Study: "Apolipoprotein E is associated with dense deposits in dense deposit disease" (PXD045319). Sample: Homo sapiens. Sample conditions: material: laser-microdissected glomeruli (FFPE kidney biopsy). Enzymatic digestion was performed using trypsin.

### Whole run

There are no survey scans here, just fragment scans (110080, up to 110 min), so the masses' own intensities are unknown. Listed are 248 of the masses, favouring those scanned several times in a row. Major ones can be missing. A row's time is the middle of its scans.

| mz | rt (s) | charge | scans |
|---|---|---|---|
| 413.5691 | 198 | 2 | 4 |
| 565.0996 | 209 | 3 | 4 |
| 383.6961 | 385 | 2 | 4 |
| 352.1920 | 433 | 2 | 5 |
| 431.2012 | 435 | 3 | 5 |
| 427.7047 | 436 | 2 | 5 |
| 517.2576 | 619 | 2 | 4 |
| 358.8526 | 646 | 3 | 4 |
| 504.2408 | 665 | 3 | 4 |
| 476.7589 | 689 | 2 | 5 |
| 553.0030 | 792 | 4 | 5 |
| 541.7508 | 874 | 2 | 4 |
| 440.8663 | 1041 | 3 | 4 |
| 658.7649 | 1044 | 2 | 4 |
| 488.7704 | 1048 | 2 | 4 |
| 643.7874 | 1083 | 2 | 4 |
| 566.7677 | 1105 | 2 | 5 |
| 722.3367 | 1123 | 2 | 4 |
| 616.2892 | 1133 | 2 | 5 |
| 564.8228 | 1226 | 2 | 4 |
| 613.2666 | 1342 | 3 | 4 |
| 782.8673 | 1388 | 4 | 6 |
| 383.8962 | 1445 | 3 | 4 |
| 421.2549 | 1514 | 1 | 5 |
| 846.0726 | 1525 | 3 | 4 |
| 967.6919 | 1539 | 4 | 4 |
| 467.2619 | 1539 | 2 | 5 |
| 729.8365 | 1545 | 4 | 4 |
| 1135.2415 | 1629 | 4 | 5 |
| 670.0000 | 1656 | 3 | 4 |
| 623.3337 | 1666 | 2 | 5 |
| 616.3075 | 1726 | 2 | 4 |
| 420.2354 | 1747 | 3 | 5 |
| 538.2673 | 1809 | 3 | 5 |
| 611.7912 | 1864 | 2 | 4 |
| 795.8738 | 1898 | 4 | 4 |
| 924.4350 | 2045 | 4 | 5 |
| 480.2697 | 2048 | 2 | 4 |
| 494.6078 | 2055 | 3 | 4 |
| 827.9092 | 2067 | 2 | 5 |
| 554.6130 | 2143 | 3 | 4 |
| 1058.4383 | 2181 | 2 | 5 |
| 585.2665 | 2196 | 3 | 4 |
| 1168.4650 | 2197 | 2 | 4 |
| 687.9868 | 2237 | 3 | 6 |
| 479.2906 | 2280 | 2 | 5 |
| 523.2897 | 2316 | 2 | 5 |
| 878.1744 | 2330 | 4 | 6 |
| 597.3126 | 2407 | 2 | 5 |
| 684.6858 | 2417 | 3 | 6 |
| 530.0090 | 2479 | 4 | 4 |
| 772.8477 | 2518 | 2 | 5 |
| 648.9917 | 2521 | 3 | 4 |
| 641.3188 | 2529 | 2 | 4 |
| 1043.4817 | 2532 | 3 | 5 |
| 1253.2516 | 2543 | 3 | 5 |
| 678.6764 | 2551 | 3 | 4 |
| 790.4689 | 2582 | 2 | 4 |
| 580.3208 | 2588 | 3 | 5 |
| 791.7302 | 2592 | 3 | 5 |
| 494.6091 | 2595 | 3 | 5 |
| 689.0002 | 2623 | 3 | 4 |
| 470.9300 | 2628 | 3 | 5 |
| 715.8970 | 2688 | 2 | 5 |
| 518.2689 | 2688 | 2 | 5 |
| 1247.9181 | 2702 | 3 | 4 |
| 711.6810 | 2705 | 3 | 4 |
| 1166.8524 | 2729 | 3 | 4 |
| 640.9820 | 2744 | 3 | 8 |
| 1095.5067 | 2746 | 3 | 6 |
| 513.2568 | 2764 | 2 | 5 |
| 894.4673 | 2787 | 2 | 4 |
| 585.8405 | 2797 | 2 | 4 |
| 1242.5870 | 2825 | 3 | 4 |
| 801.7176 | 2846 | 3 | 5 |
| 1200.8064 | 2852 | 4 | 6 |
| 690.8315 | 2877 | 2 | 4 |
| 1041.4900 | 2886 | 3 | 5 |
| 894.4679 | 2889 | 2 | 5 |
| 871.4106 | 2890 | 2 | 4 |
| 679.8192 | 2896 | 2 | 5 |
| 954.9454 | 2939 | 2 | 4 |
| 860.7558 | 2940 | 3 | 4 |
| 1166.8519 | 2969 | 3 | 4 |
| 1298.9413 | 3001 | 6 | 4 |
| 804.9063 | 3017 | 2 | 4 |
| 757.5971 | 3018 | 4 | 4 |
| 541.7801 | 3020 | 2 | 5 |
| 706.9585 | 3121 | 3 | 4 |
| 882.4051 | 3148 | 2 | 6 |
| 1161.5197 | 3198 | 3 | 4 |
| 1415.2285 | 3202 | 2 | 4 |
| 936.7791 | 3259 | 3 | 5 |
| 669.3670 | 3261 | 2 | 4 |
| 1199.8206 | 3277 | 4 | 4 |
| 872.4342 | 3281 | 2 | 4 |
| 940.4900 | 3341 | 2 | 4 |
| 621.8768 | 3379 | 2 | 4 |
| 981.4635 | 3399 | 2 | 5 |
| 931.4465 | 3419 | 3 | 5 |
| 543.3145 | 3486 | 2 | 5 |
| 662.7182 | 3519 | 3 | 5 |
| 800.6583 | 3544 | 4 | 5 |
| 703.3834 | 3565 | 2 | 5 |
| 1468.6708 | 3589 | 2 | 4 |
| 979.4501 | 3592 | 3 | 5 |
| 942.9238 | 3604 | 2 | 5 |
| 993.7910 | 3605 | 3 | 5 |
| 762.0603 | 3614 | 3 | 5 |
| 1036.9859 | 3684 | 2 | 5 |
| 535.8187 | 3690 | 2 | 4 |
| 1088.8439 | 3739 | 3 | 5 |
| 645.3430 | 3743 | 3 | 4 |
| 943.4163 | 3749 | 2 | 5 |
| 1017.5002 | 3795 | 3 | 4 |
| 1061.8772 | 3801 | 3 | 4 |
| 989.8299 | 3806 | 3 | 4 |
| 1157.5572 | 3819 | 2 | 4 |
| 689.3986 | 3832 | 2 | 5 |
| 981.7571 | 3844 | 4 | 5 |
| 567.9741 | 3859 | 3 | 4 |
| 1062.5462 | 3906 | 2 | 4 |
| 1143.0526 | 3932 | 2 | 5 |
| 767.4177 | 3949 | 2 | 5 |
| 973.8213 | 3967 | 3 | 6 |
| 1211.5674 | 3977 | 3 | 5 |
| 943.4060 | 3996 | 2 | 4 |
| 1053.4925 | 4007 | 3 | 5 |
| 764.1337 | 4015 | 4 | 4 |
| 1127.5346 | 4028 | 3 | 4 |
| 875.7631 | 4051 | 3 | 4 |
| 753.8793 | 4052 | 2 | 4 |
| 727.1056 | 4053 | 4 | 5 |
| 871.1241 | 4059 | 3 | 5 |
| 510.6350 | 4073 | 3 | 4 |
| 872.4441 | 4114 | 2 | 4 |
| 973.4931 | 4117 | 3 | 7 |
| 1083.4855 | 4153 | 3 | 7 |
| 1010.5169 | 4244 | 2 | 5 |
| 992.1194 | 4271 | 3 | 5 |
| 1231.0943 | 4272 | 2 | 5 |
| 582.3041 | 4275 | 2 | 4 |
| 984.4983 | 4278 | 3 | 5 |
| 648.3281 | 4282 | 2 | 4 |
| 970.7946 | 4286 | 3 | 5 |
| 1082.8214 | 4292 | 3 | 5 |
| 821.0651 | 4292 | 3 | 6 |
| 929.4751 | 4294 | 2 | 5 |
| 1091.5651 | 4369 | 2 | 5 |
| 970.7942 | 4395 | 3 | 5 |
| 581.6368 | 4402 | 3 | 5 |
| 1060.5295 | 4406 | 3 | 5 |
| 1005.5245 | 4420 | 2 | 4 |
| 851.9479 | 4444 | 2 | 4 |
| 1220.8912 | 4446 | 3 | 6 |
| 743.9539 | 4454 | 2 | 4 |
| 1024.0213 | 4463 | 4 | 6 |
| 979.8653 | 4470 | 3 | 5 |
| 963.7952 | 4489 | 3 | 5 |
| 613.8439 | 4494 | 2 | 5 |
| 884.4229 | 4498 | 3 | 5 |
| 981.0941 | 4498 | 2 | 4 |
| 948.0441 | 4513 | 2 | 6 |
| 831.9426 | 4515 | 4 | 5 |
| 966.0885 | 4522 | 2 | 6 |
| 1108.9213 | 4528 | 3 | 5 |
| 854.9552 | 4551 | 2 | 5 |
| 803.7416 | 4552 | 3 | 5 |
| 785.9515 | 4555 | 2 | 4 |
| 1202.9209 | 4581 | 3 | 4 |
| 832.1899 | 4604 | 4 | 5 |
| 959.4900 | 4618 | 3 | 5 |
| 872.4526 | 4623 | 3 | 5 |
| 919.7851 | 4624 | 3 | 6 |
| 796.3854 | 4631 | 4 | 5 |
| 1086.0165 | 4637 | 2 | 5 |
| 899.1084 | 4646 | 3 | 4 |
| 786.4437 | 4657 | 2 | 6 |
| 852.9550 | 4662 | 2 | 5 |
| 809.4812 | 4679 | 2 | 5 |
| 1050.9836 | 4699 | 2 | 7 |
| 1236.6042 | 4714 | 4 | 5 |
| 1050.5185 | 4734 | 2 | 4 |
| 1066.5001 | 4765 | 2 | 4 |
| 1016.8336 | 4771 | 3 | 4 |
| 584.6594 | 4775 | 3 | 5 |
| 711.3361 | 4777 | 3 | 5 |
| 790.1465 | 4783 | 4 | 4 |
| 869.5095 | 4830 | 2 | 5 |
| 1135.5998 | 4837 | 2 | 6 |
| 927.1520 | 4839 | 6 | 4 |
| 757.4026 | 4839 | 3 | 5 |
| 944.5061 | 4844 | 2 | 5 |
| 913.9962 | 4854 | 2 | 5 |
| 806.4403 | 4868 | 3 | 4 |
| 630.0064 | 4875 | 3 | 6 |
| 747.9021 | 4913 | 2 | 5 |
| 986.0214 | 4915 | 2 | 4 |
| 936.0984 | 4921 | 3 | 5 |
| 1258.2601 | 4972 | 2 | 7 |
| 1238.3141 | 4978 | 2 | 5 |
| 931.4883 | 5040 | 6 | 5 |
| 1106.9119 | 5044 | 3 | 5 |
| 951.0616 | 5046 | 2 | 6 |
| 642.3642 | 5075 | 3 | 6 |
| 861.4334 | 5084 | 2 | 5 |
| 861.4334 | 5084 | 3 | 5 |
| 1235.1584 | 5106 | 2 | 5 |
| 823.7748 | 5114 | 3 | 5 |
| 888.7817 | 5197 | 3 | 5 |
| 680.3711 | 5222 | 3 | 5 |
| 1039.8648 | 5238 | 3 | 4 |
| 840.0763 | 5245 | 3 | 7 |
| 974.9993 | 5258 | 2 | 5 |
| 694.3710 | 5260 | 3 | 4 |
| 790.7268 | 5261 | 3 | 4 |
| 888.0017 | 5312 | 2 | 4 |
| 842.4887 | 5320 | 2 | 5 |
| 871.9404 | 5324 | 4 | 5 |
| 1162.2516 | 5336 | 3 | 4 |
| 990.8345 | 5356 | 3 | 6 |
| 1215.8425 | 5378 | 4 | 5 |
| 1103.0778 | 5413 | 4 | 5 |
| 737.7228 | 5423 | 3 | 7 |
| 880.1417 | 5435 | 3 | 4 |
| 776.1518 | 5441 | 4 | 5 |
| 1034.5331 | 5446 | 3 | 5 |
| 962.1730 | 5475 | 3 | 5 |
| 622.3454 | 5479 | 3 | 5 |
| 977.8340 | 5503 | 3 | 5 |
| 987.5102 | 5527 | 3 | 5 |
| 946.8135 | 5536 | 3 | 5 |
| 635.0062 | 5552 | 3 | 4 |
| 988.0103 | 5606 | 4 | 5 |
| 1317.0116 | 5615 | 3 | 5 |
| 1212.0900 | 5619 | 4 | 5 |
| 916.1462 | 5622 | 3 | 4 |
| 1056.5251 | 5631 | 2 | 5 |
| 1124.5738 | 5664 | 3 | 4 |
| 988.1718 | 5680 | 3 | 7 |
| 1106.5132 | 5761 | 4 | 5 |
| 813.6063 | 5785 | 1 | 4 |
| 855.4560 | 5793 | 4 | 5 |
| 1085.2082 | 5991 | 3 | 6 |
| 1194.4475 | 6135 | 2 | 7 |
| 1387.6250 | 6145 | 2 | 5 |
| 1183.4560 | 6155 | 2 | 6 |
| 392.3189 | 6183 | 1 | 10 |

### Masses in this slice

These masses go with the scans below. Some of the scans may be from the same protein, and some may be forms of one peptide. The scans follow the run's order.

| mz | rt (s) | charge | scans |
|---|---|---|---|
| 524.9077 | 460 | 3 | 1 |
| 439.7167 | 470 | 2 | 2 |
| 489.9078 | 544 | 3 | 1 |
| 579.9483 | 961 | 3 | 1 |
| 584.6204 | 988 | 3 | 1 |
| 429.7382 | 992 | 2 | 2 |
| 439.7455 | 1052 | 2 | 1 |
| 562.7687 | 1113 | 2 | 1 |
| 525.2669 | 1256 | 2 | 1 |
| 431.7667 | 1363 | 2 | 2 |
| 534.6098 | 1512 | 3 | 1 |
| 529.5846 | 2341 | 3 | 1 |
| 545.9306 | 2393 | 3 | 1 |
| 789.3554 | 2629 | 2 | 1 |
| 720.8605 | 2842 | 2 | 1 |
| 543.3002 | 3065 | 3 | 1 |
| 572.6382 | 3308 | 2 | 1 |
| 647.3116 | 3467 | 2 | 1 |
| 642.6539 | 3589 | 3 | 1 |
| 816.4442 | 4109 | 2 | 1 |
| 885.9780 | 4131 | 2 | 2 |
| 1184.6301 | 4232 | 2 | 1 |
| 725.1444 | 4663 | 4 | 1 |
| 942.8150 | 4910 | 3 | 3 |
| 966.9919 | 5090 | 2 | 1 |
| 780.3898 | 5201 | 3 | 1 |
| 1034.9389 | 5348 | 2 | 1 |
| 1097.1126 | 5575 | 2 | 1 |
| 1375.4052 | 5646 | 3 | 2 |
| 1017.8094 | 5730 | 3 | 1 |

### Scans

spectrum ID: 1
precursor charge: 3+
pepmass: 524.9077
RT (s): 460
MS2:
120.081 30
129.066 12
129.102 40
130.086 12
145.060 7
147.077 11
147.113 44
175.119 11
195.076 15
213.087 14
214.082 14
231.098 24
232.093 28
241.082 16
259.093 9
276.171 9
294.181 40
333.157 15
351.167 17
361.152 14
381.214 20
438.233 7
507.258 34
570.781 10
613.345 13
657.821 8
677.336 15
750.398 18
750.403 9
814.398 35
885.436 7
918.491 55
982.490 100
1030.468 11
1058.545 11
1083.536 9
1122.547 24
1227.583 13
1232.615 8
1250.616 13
Best hit: EESSGTPAHQM[Oxidation]NLR
Assignment confidence: confident
What each peak is: {"y1": 175.119, "int(SSG-H2O)": 214.082, "a2": 231.098, "int(SSG)": 232.093, "b2-H2O": 241.082, "b2": 259.093, "y10++": 570.781, "y5-CH4SO": 613.345, "y12++": 657.821, "y5": 677.336, "y6-CH4SO": 750.398, "y6": 814.398, "y7": 885.436, "y8-CH4SO": 918.491, "y8": 982.490, "y9": 1083.536, "y10-H2O": 1122.547, "y11": 1227.583, "y12-CH4SO": 1250.616}

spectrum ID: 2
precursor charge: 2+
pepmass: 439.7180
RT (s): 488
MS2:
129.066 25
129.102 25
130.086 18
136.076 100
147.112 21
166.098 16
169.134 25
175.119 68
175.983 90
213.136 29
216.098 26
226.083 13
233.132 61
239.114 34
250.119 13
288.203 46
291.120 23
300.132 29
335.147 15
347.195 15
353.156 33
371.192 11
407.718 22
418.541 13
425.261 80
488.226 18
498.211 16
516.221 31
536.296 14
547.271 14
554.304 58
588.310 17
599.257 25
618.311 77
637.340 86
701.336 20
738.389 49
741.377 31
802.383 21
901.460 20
Best hit: M[Oxidation]IAAEAEK
Assignment confidence: confident
What each peak is: {"y1-H2O": 129.102, "y1-NH3": 130.086, "y1": 147.112, "a2": 233.132, "y3": 347.195, "parent-CH4SO++": 407.718, "y5": 547.271, "y6": 618.311}
Likely co-fragmented peptide: HTNYTM[Oxidation]EHIR (3+, m/z 439.87): y1 175.119, b2 239.114, y2 288.203, b3 353.156, y3 425.261, b4 516.221, y4 554.304, y5 701.336, y6 802.383

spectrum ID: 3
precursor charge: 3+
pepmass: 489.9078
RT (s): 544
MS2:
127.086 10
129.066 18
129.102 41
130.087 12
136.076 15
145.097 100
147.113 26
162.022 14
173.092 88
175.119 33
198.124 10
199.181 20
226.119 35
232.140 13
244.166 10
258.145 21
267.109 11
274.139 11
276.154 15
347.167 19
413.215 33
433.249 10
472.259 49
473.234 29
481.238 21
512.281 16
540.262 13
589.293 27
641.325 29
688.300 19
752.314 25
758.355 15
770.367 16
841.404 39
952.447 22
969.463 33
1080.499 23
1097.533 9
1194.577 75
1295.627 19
Best hit: TATPQQAQ[Deamidated]EVHEK
Assignment confidence: confident
What each peak is: {"y1-H2O": 129.102, "y1-NH3": 130.087, "a2": 145.097, "y1": 147.113, "b2": 173.092, "int(PQ-CO)": 198.124, "int(PQ)": 226.119, "y2-H2O": 258.145, "int(HE)": 267.109, "b3": 274.139, "y2": 276.154, "y3": 413.215, "b5-H2O": 481.238, "y4": 512.281, "y9-H2O++": 540.262, "y5": 641.325, "y6": 770.367, "y7": 841.404, "y8-NH3": 952.447, "y8": 969.463, "y9-NH3": 1080.499, "y9": 1097.533, "y10": 1194.577, "y11": 1295.627}

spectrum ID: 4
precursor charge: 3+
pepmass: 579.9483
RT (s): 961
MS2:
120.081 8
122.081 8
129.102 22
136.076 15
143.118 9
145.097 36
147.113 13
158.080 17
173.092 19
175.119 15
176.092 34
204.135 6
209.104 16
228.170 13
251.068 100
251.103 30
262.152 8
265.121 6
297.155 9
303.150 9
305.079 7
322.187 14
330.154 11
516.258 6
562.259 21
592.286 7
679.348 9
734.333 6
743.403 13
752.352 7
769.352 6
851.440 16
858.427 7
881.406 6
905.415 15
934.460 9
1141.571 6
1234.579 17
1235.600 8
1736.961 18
Best hit: TATDEAYKDPSNLQGK
Assignment confidence: fairly confident
What each peak is: {"y1-H2O": 129.102, "imm(Y)": 136.076, "a2": 145.097, "y1": 147.113, "b2": 173.092, "y2": 204.135, "y7": 743.403, "y8": 858.427}

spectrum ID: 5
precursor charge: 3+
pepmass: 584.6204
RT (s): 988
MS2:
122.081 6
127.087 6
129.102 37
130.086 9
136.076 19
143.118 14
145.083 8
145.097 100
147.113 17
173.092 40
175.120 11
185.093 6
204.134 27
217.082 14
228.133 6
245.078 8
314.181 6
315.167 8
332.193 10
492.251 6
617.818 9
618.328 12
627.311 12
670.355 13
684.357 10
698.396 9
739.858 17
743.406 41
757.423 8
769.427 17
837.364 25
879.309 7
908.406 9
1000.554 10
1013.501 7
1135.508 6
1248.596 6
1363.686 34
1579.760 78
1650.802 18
Against scan 4, this peptide measures about 14.02 Da heavier. Recurring here: scan 4's b2, y1, y2 and y7.
Best hit: TATDEAYK[Methyl]DPSNLQGK
Assignment confidence: leaning
Runners-up: TATDEAYKD[Methyl]PSNLQGK - doubtful
Positional isomers that this scan does not fully resolve.
What each peak is (first sequence): {"y1-H2O": 129.102, "y1-NH3": 130.086, "imm(Y)": 136.076, "a2": 145.097, "y1": 147.113, "b2": 173.092, "int(PS)": 185.093, "y2": 204.134, "int(TD)": 217.082, "int(NL)": 228.133, "int(DE)": 245.078, "y3-H2O": 314.181, "y3-NH3": 315.167, "y3": 332.193, "y13++": 739.858, "y7": 743.406, "y12": 1363.686, "y14": 1579.760, "y15": 1650.802}

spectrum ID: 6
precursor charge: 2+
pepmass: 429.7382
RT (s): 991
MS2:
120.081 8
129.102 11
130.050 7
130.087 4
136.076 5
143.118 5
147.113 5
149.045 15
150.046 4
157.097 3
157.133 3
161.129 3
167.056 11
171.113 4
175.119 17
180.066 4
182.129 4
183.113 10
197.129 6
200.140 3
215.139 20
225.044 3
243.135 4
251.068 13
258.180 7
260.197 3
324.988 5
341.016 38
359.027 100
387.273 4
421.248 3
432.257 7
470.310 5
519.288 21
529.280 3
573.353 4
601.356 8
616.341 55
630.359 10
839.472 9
Best hit: ELPSAVSR
Assignment confidence: confident
What each peak is: {"y1": 175.119, "a2": 215.139, "b2": 243.135, "y4": 432.257, "y5": 519.288, "y6": 616.341}

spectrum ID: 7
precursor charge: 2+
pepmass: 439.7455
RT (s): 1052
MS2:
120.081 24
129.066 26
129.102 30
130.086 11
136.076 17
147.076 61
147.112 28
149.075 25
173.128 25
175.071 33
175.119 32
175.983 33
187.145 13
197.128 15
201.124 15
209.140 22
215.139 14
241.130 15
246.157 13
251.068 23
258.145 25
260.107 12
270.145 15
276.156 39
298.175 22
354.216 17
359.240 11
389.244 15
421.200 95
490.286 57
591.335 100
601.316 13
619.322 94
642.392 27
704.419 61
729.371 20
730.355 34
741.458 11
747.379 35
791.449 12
Best hit: SSLTTIEK
Assignment confidence: confident
What each peak is: {"y1-H2O": 129.102, "y1-NH3": 130.086, "a2": 147.076, "y1": 147.112, "b2": 175.071, "y2-H2O": 258.145, "b3-H2O": 270.145, "y2": 276.156, "y3": 389.244, "y4": 490.286, "y5": 591.335, "y6": 704.419, "y7": 791.449}

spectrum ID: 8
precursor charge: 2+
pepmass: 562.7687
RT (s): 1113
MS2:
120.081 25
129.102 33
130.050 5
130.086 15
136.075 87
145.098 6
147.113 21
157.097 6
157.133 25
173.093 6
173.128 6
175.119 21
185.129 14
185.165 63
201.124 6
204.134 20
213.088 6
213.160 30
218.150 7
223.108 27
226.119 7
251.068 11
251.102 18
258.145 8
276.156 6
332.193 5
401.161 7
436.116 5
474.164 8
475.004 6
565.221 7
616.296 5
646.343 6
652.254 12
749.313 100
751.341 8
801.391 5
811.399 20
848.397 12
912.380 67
Best hit: LVYPSC[Carbamidomethyl]EEK
Assignment confidence: confident
What each peak is: {"y1-H2O": 129.102, "y1-NH3": 130.086, "imm(Y)": 136.075, "y1": 147.113, "a2": 185.165, "b2": 213.160, "y2-H2O": 258.145, "y2": 276.156, "int(PSC[Carbamidomethyl]E)": 474.164, "y4": 565.221, "y5": 652.254, "y6": 749.313, "y7": 912.380}

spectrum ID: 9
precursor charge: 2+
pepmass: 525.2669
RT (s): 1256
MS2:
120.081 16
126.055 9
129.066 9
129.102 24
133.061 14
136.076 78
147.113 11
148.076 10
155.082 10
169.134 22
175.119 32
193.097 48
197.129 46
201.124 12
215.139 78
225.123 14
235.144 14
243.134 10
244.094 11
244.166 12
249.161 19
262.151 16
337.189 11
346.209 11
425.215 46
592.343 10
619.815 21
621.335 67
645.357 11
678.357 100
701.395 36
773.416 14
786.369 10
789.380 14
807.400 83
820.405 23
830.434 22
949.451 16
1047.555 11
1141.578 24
Best hit: ELEGPVYSR
Assignment confidence: confident
What each peak is: {"imm(Y)": 136.076, "int(GP)": 155.082, "int(PV-CO)": 169.134, "y1": 175.119, "int(PV)": 197.129, "a2": 215.139, "b2-H2O": 225.123, "b2": 243.134, "y2": 262.151, "y3": 425.215, "y5": 621.335, "y6": 678.357, "y7": 807.400}

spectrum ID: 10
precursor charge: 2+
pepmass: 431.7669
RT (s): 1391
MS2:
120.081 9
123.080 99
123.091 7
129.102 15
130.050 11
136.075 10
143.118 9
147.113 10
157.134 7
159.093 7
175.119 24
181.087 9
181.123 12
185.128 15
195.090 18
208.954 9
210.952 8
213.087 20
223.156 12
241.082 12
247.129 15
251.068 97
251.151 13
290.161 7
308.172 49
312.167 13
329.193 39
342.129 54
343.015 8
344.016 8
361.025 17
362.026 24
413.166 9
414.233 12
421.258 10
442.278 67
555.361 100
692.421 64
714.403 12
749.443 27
Best hit: LGHLLPGR
Assignment confidence: confident
What each peak is: {"a2": 143.118, "y1": 175.119, "int(HL-CO)": 223.156, "int(HL)": 251.151, "b3-H2O": 290.161, "b3": 308.172, "y3-NH3": 312.167, "y3": 329.193, "b4": 421.258, "y4": 442.278, "y5": 555.361, "y6": 692.421, "y7": 749.443}

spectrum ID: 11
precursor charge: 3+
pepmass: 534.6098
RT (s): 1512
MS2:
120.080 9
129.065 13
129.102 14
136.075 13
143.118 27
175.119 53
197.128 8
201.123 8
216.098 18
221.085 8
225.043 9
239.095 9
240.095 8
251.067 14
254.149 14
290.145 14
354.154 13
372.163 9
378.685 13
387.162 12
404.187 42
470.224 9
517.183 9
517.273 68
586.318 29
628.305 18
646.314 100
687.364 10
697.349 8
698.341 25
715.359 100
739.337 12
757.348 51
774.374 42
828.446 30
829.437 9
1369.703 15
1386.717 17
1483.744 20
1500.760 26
Best hit: KNLEETSPVTQAER
Assignment confidence: tentative
What each peak is: {"y1": 175.119, "a6": 687.364, "b6-H2O": 697.349, "b6-NH3": 698.341, "b6": 715.359}

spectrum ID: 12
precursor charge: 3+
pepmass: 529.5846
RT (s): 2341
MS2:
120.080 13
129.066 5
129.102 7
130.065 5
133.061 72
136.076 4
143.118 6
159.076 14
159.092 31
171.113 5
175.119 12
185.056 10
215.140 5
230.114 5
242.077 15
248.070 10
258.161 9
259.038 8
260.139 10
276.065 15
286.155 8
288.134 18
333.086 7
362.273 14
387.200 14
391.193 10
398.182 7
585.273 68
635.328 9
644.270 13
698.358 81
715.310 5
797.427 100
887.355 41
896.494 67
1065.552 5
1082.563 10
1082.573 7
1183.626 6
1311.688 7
Best hit: DC[Carbamidomethyl]GATWVVLGHSER
Assignment confidence: confident
What each peak is: {"int(GA)": 129.066, "int(LG-CO)": 143.118, "imm(W)": 159.092, "int(LG)": 171.113, "y1": 175.119, "int(GAT)": 230.114, "a2": 248.070, "int(TW-CO)": 260.139, "b2": 276.065, "y2-H2O": 286.155, "int(TW)": 288.134, "b3": 333.086, "int(TWV)": 387.200, "y3": 391.193, "y5": 585.273, "y6": 698.358, "y7": 797.427, "y8": 896.494, "y9-NH3": 1065.552, "y9": 1082.573, "y10": 1183.626, "y12": 1311.688}

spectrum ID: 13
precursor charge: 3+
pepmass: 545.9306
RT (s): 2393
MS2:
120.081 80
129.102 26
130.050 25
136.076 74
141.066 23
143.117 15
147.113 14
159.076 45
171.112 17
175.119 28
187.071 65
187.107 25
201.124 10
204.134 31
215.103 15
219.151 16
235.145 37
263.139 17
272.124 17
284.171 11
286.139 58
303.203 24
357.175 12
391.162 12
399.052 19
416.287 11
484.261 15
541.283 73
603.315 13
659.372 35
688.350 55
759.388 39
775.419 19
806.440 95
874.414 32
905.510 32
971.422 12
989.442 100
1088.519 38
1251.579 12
Best hit: LGDVYVN[Deamidated]DAFGTAHR
Assignment confidence: confident
What each peak is: {"imm(F)": 120.081, "imm(Y)": 136.076, "int(GT-H2O)": 141.066, "a2": 143.117, "int(GT)": 159.076, "b2": 171.112, "y1": 175.119, "int(DA)": 187.071, "int(DV-CO)": 187.107, "int(DV)": 215.103, "int(VY-CO)": 235.145, "int(VY)": 263.139, "int(GDV)": 272.124, "b3": 286.139, "int(DAFG)": 391.162, "y4": 484.261, "y5": 541.283, "y6": 688.350, "y7": 759.388, "y8": 874.414, "y9-H2O": 971.422, "y9": 989.442, "y10": 1088.519, "y11": 1251.579}

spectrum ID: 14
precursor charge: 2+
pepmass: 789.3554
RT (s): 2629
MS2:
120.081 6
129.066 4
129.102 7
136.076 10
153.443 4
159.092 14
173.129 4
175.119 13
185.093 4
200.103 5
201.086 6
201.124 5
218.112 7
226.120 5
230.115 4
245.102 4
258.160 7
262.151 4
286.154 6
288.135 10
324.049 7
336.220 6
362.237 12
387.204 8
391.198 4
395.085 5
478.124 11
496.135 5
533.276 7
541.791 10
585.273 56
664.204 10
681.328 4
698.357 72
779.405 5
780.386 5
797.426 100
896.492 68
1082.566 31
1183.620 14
Compared with scan 12, this peptide measures about 9.04 Da lighter. Shared peaks include scan 12's y1, y3, y5, y6, y7, y8, y9 and y10. Shifted by that mass: scan 12's b3 to 324.049.
Best hit: DC[Trioxidation]GATWVVLGHSER
Assignment confidence: fairly confident
What each peak is: {"int(GA)": 129.066, "imm(W)": 159.092, "y1": 175.119, "int(GAT)": 230.115, "y2-H2O": 286.154, "int(TW)": 288.135, "b3": 324.049, "int(TWV)": 387.204, "y3": 391.198, "b4": 395.085, "b5-H2O": 478.124, "b5": 496.135, "y9-NH3++": 533.276, "y9++": 541.791, "y5": 585.273, "b6-H2O": 664.204, "y6-NH3": 681.328, "y6": 698.357, "y7": 797.426, "y8": 896.492, "y9": 1082.566, "y10": 1183.620}

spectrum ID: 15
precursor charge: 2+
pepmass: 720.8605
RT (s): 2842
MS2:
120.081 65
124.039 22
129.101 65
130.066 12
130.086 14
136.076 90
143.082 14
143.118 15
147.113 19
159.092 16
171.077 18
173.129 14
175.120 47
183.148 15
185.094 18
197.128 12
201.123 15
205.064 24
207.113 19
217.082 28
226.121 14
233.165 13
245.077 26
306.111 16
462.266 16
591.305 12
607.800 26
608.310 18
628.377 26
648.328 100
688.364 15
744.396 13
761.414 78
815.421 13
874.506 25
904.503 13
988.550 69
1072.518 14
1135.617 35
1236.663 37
Best hit: GM[Oxidation]TFNLIGESSIR
Assignment confidence: confident
What each peak is: {"imm(F)": 120.081, "int(SI-CO)": 173.129, "y1": 175.120, "int(SI)": 201.123, "b2": 205.064, "int(ES)": 217.082, "b3": 306.111, "y4": 462.266, "y5": 591.305, "y6": 648.328, "y7-NH3": 744.396, "y7": 761.414, "y8": 874.506, "y9": 988.550, "y10": 1135.617, "y11": 1236.663}

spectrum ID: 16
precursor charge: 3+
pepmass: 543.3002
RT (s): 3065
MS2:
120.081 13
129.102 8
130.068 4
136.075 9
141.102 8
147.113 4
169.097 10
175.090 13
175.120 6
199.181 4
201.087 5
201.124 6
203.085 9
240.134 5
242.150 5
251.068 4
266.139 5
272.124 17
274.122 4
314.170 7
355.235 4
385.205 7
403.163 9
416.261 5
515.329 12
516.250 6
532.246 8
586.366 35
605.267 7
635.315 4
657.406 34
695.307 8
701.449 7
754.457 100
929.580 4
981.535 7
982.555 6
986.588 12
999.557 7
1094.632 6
Best hit: MAAEILSGTPAAVQLR
Assignment confidence: confident
What each peak is: {"int(PA-CO)": 141.102, "int(PA)": 169.097, "a2": 175.090, "y1": 175.120, "int(AE)": 201.087, "int(LS)": 201.124, "b2": 203.085, "int(PAA)": 240.134, "int(QL)": 242.150, "int(AAE)": 272.124, "b3": 274.122, "int(AEI)": 314.170, "b4": 403.163, "y3": 416.261, "y4": 515.329, "b5": 516.250, "y5": 586.366, "y6": 657.406, "y7": 754.457, "y10-H2O": 981.535, "y10": 999.557, "y11-H2O": 1094.632}

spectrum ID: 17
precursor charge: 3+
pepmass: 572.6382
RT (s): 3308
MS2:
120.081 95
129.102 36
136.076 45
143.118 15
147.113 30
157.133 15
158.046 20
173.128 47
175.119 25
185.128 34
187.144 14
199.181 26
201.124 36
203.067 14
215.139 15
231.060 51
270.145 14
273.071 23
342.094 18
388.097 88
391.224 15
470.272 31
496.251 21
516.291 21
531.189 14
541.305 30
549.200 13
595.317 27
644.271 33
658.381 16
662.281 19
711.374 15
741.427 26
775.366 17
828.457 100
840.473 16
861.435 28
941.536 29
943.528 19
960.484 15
Best hit: M[Oxidation]ENASLLLSSLAHVSK
Assignment confidence: confident
What each peak is: {"y1-H2O": 129.102, "y1": 147.113, "y4": 470.272, "b5-H2O": 531.189, "y5": 541.305, "b5": 549.200, "b6-H2O": 644.271, "b6": 662.281, "y7": 741.427, "b7": 775.366, "y8": 828.457, "y9": 941.536}

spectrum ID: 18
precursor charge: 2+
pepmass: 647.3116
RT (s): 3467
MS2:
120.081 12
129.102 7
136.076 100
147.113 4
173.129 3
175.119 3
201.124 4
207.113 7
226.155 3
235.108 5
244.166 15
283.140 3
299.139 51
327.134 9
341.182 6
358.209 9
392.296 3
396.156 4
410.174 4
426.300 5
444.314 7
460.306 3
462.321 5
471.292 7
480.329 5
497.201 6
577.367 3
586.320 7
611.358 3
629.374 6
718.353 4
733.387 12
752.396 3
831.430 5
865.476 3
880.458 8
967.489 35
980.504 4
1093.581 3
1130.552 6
Best hit: YYSFFDLNPK
Assignment confidence: confident
What each peak is: {"imm(F)": 120.081, "y1-H2O": 129.102, "imm(Y)": 136.076, "y1": 147.113, "int(SF-CO)": 207.113, "y2-H2O": 226.155, "int(SF)": 235.108, "y2": 244.166, "a2": 299.139, "b2": 327.134, "y3-NH3": 341.182, "y3": 358.209, "b3-H2O": 396.156, "int(FFD)": 410.174, "y4": 471.292, "int(SFFD)": 497.201, "y5": 586.320, "y6": 733.387, "y7": 880.458, "y8": 967.489, "y9": 1130.552}

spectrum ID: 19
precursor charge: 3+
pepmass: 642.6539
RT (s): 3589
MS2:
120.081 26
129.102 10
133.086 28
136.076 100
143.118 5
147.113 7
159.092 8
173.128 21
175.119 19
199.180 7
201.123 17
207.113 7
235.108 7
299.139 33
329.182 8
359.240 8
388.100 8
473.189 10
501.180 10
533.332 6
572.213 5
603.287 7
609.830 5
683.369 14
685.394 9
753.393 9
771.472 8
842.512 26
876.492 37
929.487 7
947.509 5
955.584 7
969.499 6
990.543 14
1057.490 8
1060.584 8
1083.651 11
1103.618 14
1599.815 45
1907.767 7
Against scan 18, the neutral mass is about 632.33 Da heavier. Shifted by that mass: scan 18's y2 to 876.492 (y7 here), y3 to 990.543 (y8 here), y4 to 1103.618 (y9 here), y8 to 1599.815 (y13 here).
Best hit: YYSFFDLNPK[Methyl]YDAIR
Assignment confidence: leaning
Runners-up: YYSFFDLNPKYD[Methyl]AIR - doubtful
Positional isomers that this scan does not fully resolve.
What each peak is (first sequence): {"imm(F)": 120.081, "imm(Y)": 136.076, "y1": 175.119, "int(SF-CO)": 207.113, "int(SF)": 235.108, "a2": 299.139, "y3": 359.240, "y10++": 609.830, "y11++": 683.369, "y7": 876.492, "y8": 990.543, "y9": 1103.618, "y13": 1599.815}

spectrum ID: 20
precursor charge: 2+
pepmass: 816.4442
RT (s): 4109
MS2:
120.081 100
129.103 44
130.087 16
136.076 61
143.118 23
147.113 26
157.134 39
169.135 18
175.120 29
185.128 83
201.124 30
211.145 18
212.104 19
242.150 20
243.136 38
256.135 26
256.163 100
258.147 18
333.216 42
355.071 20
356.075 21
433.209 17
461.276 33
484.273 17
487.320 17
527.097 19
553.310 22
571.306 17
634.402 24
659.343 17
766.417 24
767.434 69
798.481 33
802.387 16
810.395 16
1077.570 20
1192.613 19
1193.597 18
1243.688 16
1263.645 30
Best hit: LAALADQ[Deamidated]WQFLVQK
Assignment confidence: tentative
Runners-up: LAALADQWQ[Deamidated]FLVQK - doubtful
Positional isomers that this scan does not fully resolve.
What each peak is (first sequence): {"imm(F)": 120.081, "y1-H2O": 129.103, "y1-NH3": 130.087, "y1": 147.113, "a2": 157.134, "b2": 185.128, "b3": 256.163, "y2-NH3": 258.147, "y4": 487.320, "y5": 634.402, "y8": 1077.570, "y9": 1192.613, "y10": 1263.645}

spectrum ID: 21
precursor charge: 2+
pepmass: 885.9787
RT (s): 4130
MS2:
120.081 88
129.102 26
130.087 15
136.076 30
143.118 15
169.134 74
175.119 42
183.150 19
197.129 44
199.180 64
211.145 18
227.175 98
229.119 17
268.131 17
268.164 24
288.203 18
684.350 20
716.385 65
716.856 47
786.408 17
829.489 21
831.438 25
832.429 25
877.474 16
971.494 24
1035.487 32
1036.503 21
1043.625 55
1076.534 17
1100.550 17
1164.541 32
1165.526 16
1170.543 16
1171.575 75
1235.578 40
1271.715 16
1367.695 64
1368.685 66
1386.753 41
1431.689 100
Best hit: LLIPVAEGM[Oxidation]N[Deamidated]EIWLR
Assignment confidence: fairly confident
What each peak is: {"y1": 175.119, "a2": 199.180, "b2": 227.175, "int(PVA)": 268.164, "y2": 288.203, "y6": 831.438, "parent-NH3++": 877.474, "y8-CH4SO": 971.494, "y8": 1035.487, "y9": 1164.541, "y10-CH4SO": 1171.575, "y10": 1235.578, "y12-CH4SO": 1367.695, "y12": 1431.689}

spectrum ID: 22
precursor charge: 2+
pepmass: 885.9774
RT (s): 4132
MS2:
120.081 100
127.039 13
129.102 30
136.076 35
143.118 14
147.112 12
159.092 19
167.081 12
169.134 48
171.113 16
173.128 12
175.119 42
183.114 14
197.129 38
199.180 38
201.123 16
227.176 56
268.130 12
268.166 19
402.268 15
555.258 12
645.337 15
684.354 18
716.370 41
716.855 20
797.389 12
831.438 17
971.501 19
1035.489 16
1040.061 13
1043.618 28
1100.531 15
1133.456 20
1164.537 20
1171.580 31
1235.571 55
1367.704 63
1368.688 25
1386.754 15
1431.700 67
The same precursor as scan 21 and at about the same time. The peaks in common include scan 21's b2, y1, y6, y8, y9, y10 and y12.
Best hit: LLIPVAEGM[Oxidation]N[Deamidated]EIWLR
Assignment confidence: fairly confident
What each peak is: {"imm(W)": 159.092, "y1": 175.119, "a2": 199.180, "b2": 227.176, "int(PVA)": 268.166, "y6": 831.438, "y8-CH4SO": 971.501, "y8": 1035.489, "y9-CH4SO": 1100.531, "y9": 1164.537, "y10-CH4SO": 1171.580, "y10": 1235.571, "y12-CH4SO": 1367.704, "y12": 1431.700}

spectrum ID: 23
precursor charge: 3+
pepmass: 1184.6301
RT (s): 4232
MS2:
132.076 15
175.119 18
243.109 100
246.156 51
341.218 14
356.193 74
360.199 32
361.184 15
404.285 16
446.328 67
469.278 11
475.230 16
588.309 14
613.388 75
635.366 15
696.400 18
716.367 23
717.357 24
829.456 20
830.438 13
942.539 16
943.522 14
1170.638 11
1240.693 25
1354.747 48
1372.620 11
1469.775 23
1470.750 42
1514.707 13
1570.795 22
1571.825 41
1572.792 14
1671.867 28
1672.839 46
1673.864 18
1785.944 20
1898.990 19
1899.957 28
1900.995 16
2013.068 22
Best hit: GAGAMPGLPPSLQGAAGTLAQAANFLNMLLQANDIR picked at isotope +2
Assignment confidence: tentative
What each peak is: {"y1": 175.119, "y5": 588.309, "y6": 716.367, "y7": 829.456, "y8": 942.539, "y33-H2O++": 1673.864, "b22-H2O": 1899.957}

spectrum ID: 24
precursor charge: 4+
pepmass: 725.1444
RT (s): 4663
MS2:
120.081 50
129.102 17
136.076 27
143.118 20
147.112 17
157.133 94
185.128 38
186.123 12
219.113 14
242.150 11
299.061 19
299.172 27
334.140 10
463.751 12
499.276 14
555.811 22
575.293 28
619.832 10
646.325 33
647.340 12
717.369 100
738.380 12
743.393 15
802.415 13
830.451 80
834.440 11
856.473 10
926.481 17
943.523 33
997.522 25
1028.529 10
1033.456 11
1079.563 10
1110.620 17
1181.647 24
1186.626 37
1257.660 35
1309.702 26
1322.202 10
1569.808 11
Best hit: AINVQEEK[Methyl]IAALQAFADQLIAAGHYAK
Assignment confidence: tentative
Runners-up: AINVQE[Methyl]EKIAALQAFADQLIAAGHYAK - doubtful; AINVQEE[Methyl]KIAALQAFADQLIAAGHYAK - doubtful
Positional isomers that this scan does not fully resolve.
What each peak is (first sequence): {"imm(F)": 120.081, "y1-H2O": 129.102, "imm(Y)": 136.076, "y1": 147.112, "a2": 157.133, "b2": 185.128, "int(AF)": 219.113, "int(LQ)": 242.150, "b3": 299.172, "int(FAD)": 334.140, "b8++": 463.751, "b10++": 555.811, "y5": 575.293, "y6": 646.325, "y7": 717.369, "y14++": 738.380, "y15++": 802.415, "y8": 830.451, "b16++": 856.473, "b8": 926.481, "y9": 943.523, "b10": 1110.620, "b11": 1181.647, "y11": 1186.626, "y12": 1257.660}

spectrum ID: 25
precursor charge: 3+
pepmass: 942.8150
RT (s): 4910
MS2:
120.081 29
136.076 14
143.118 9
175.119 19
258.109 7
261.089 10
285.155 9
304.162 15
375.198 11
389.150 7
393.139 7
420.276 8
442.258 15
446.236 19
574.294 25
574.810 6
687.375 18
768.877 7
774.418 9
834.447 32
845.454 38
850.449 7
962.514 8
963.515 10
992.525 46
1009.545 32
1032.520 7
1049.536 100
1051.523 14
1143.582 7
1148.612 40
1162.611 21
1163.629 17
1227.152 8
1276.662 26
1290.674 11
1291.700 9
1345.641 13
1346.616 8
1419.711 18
Best hit: KIQASTMAFK[Acetyl]QMEQISQFLQAAER
Assignment confidence: fairly confident
What each peak is: {"imm(F)": 120.081, "imm(K(ac))": 143.118, "y1": 175.119, "int(EQ)": 258.109, "int(ME)": 261.089, "y2": 304.162, "y3": 375.198, "int(QME)": 389.150, "y4": 446.236, "y5": 574.294, "b10++": 574.810, "y6": 687.375, "b13++": 768.877, "y7": 834.447, "y8": 962.514, "y8 isotope": 963.515, "y9-NH3": 1032.520, "y9": 1049.536, "b10": 1148.612, "y10": 1162.611, "b11": 1276.662, "y11": 1290.674, "y12": 1419.711}

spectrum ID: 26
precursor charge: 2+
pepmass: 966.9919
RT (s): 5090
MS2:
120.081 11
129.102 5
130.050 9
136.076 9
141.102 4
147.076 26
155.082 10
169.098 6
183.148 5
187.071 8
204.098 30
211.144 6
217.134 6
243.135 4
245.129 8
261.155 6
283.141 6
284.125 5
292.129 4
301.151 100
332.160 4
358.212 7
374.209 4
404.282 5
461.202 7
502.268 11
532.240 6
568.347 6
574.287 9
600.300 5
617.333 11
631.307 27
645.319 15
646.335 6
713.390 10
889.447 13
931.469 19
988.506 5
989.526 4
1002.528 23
Best hit: APFSELPFLPLYQEPGQ
Assignment confidence: confident
What each peak is: {"imm(F)": 120.081, "y1-NH3": 130.050, "imm(Y)": 136.076, "a2": 141.102, "y1": 147.076, "int(PG)": 155.082, "b2": 169.098, "int(LP-CO)": 183.148, "y2-NH3": 187.071, "y2": 204.098, "int(LP)": 211.144, "int(PF-CO)": 217.134, "int(EL)": 243.135, "int(PF)": 245.129, "y3-H2O": 283.141, "y3-NH3": 284.125, "int(YQ)": 292.129, "y3": 301.151, "int(PFS)": 332.160, "int(LPF)": 358.212, "int(PLY)": 374.209, "int(PFSE)": 461.202, "int(PLYQ)": 502.268, "b5": 532.240, "int(PFLPL)": 568.347, "int(PFSEL)": 574.287, "a6": 617.333, "int(PLYQE)": 631.307, "b6": 645.319, "b8": 889.447, "b9": 1002.528}

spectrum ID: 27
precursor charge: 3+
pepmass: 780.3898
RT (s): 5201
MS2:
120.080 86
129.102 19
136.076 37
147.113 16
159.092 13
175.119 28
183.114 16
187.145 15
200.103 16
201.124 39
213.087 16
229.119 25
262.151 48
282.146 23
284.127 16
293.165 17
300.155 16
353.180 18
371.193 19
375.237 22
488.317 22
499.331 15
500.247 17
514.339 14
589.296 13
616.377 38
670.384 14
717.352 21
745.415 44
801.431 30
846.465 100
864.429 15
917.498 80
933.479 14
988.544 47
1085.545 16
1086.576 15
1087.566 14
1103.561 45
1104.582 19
Best hit: EVAAFAQFGSDLDAATQ[Deamidated]QLLSR
Assignment confidence: confident
What each peak is: {"imm(F)": 120.080, "y1": 175.119, "int(AQ)": 200.103, "a2": 201.124, "b2": 229.119, "y2": 262.151, "b3-H2O": 282.146, "b3": 300.155, "b4-H2O": 353.180, "b4": 371.193, "y3": 375.237, "y4": 488.317, "b5-H2O": 500.247, "b6": 589.296, "y5": 616.377, "b7": 717.352, "y6": 745.415, "y7": 846.465, "b8": 864.429, "y8": 917.498, "y9": 988.544, "y10-H2O": 1085.545, "y10": 1103.561}

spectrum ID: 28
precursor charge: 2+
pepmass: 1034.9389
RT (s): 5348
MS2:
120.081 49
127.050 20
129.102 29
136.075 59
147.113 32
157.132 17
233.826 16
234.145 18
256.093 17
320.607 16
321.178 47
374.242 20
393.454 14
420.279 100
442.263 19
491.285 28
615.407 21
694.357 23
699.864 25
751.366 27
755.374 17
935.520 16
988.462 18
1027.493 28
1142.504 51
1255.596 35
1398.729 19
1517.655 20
Best hit: GSEYDDFLDEFMEAVSSK
Assignment confidence: confident
What each peak is: {"imm(F)": 120.081, "b2-H2O": 127.050, "y1-H2O": 129.102, "imm(Y)": 136.075, "y1": 147.113, "y2": 234.145, "b3-H2O": 256.093, "y3": 321.178, "y5": 491.285, "y7": 751.366, "y9": 1027.493, "y10": 1142.504, "y11": 1255.596}

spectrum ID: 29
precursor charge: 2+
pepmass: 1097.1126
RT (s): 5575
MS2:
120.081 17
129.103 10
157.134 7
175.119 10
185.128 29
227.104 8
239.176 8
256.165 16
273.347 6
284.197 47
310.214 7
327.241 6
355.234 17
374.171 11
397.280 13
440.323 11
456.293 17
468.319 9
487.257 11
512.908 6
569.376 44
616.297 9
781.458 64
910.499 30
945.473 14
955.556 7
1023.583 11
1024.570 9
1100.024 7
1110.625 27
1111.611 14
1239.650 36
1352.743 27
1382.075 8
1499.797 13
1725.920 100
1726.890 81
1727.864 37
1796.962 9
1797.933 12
Best hit: ALVLAPEFLESLEPDLPALR
Assignment confidence: confident
What each peak is: {"imm(F)": 120.081, "a2": 157.134, "y1": 175.119, "b2": 185.128, "int(PE)": 227.104, "b3": 284.197, "int(PEF)": 374.171, "b4": 397.280, "a5": 440.323, "y4": 456.293, "b5": 468.319, "int(PEFL)": 487.257, "y5": 569.376, "int(PEFLE)": 616.297, "y7": 781.458, "y8": 910.499, "y9": 1023.583, "y10": 1110.625, "y11": 1239.650, "y12": 1352.743, "y13": 1499.797, "y15": 1725.920, "y16": 1796.962}

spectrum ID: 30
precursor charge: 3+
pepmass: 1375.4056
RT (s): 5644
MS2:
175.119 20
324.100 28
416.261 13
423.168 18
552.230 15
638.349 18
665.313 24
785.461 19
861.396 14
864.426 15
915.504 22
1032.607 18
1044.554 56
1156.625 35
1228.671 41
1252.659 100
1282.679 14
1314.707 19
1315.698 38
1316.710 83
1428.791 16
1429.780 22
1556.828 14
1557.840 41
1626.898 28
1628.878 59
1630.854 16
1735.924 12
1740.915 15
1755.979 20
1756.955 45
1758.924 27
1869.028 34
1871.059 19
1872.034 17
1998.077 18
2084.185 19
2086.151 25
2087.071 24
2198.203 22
Best hit: QITDNIFLTTAEVIAQQVSDKHLEEGRLYPPLNTIR picked at isotope +1
Assignment confidence: tentative
What each peak is: {"y1": 175.119, "y22++": 1282.679, "y12": 1428.791, "y13": 1557.840, "b15": 1630.854, "b16-H2O": 1740.915, "b16": 1758.924, "y35++": 1998.077}

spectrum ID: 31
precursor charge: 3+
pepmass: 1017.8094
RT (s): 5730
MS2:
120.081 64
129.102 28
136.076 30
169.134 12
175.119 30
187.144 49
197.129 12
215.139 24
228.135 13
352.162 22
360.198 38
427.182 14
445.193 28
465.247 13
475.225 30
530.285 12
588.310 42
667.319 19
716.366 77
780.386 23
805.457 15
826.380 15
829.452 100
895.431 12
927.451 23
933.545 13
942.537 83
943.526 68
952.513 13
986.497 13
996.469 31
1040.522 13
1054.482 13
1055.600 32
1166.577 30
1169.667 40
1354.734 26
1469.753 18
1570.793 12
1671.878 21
Best hit: FTLEDSYDLNSILQDMGITDIFDETR
Assignment confidence: tentative
What each peak is: {"imm(F)": 120.081, "imm(Y)": 136.076, "y1": 175.119, "int(LEDS)": 445.193, "y6": 780.386, "y7": 895.431, "y16++": 927.451, "y8": 996.469, "y10": 1166.577}

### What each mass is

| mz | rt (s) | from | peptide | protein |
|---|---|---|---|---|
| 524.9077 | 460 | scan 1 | EESSGTPAHQM[Oxidation]NLR | FERMT2 |
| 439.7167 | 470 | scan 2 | M[Oxidation]IAAEAEK | NPHS2 |
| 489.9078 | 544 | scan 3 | TATPQQAQ[Deamidated]EVHEK | TPI1 |
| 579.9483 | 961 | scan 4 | TATDEAYKDPSNLQGK | SPTAN1 |
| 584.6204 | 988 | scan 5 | TATDEAYK[Methyl]DPSNLQGK (site uncertain) | SPTAN1 |
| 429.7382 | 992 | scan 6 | ELPSAVSR | DNM1L |
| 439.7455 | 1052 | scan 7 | SSLTTIEK | SLCO2A1 |
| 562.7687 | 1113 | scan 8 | LVYPSC[Carbamidomethyl]EEK | CFHR2 |
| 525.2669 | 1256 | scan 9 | ELEGPVYSR | SRGAP2 |
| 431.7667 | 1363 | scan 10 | LGHLLPGR | NPHS2 |
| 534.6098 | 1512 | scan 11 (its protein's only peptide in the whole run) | KNLEETSPVTQAER (uncertain) | ZNF202, if the peptide is right (rests on one peptide) |
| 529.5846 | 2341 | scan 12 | DC[Carbamidomethyl]GATWVVLGHSER | TPI1 |
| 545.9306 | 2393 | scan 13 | LGDVYVN[Deamidated]DAFGTAHR | PGK1 (or a close relative) |
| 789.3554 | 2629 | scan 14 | DC[Trioxidation]GATWVVLGHSER | TPI1 |
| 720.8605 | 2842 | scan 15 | GM[Oxidation]TFNLIGESSIR | CR1 |
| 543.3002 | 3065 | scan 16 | MAAEILSGTPAAVQLR | NPHS2 |
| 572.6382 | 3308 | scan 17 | M[Oxidation]ENASLLLSSLAHVSK | NPHS2 |
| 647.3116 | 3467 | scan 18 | YYSFFDLNPK | FERMT2 (or a close relative) |
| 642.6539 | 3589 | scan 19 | YYSFFDLNPK[Methyl]YDAIR (site uncertain) | FERMT2 |
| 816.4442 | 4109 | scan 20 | LAALADQ[Deamidated]WQFLVQK (site uncertain) | SPTAN1 |
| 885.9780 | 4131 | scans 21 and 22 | LLIPVAEGM[Oxidation]N[Deamidated]EIWLR | FERMT2 |
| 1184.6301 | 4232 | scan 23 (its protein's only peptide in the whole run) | GAGAMPGLPPSLQGAAGTLAQAANFLNMLLQANDIR picked at isotope +2 (uncertain) | GPR179, if the peptide is right (rests on one peptide) |
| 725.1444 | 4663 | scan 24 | AINVQEEK[Methyl]IAALQAFADQLIAAGHYAK (site uncertain) | SPTAN1 |
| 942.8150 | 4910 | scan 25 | KIQASTMAFK[Acetyl]QMEQISQFLQAAER | TAGLN2 |
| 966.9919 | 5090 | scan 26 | APFSELPFLPLYQEPGQ | NRIP2 |
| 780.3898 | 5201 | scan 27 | EVAAFAQFGSDLDAATQ[Deamidated]QLLSR | ATP5F1A |
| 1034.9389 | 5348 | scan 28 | GSEYDDFLDEFMEAVSSK | ME1 |
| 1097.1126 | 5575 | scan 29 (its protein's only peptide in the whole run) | ALVLAPEFLESLEPDLPALR | SLC27A3 (rests on one peptide) |
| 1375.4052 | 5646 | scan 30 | QITDNIFLTTAEVIAQQVSDKHLEEGRLYPPLNTIR picked at isotope +1 (uncertain) | ME1, if the peptide is right |
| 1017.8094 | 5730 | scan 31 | FTLEDSYDLNSILQDMGITDIFDETR (uncertain) | SERPINB12, if the peptide is right |

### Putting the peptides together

- Scans 1, 18, 19, 21 and 22: 4 peptides of Fermitin family homolog 2 (FERMT2, Q96AC1). These scans cover residues 276-290, 411-424 and 443-457 of its 680 residues. 1 of the peptides could also come from a close relative.
- Scans 2, 10, 16 and 17: 4 peptides of Podocin (NPHS2, Q9NP85). These scans cover residues 139-146, 197-212, 292-299 and 307-322 of its 383 residues.
- Scans 3, 12 and 14: 2 peptides of Triosephosphate isomerase (TPI1, P60174). These scans cover residues 86-99 and 176-188 of its 249 residues.
- Scans 4, 5, 20 and 24: 3 peptides of Spectrin alpha chain, non-erythrocytic 1 (SPTAN1, Q13813). These scans cover residues 595-610, 1493-1519 and 1633-1646 of its 2472 residues.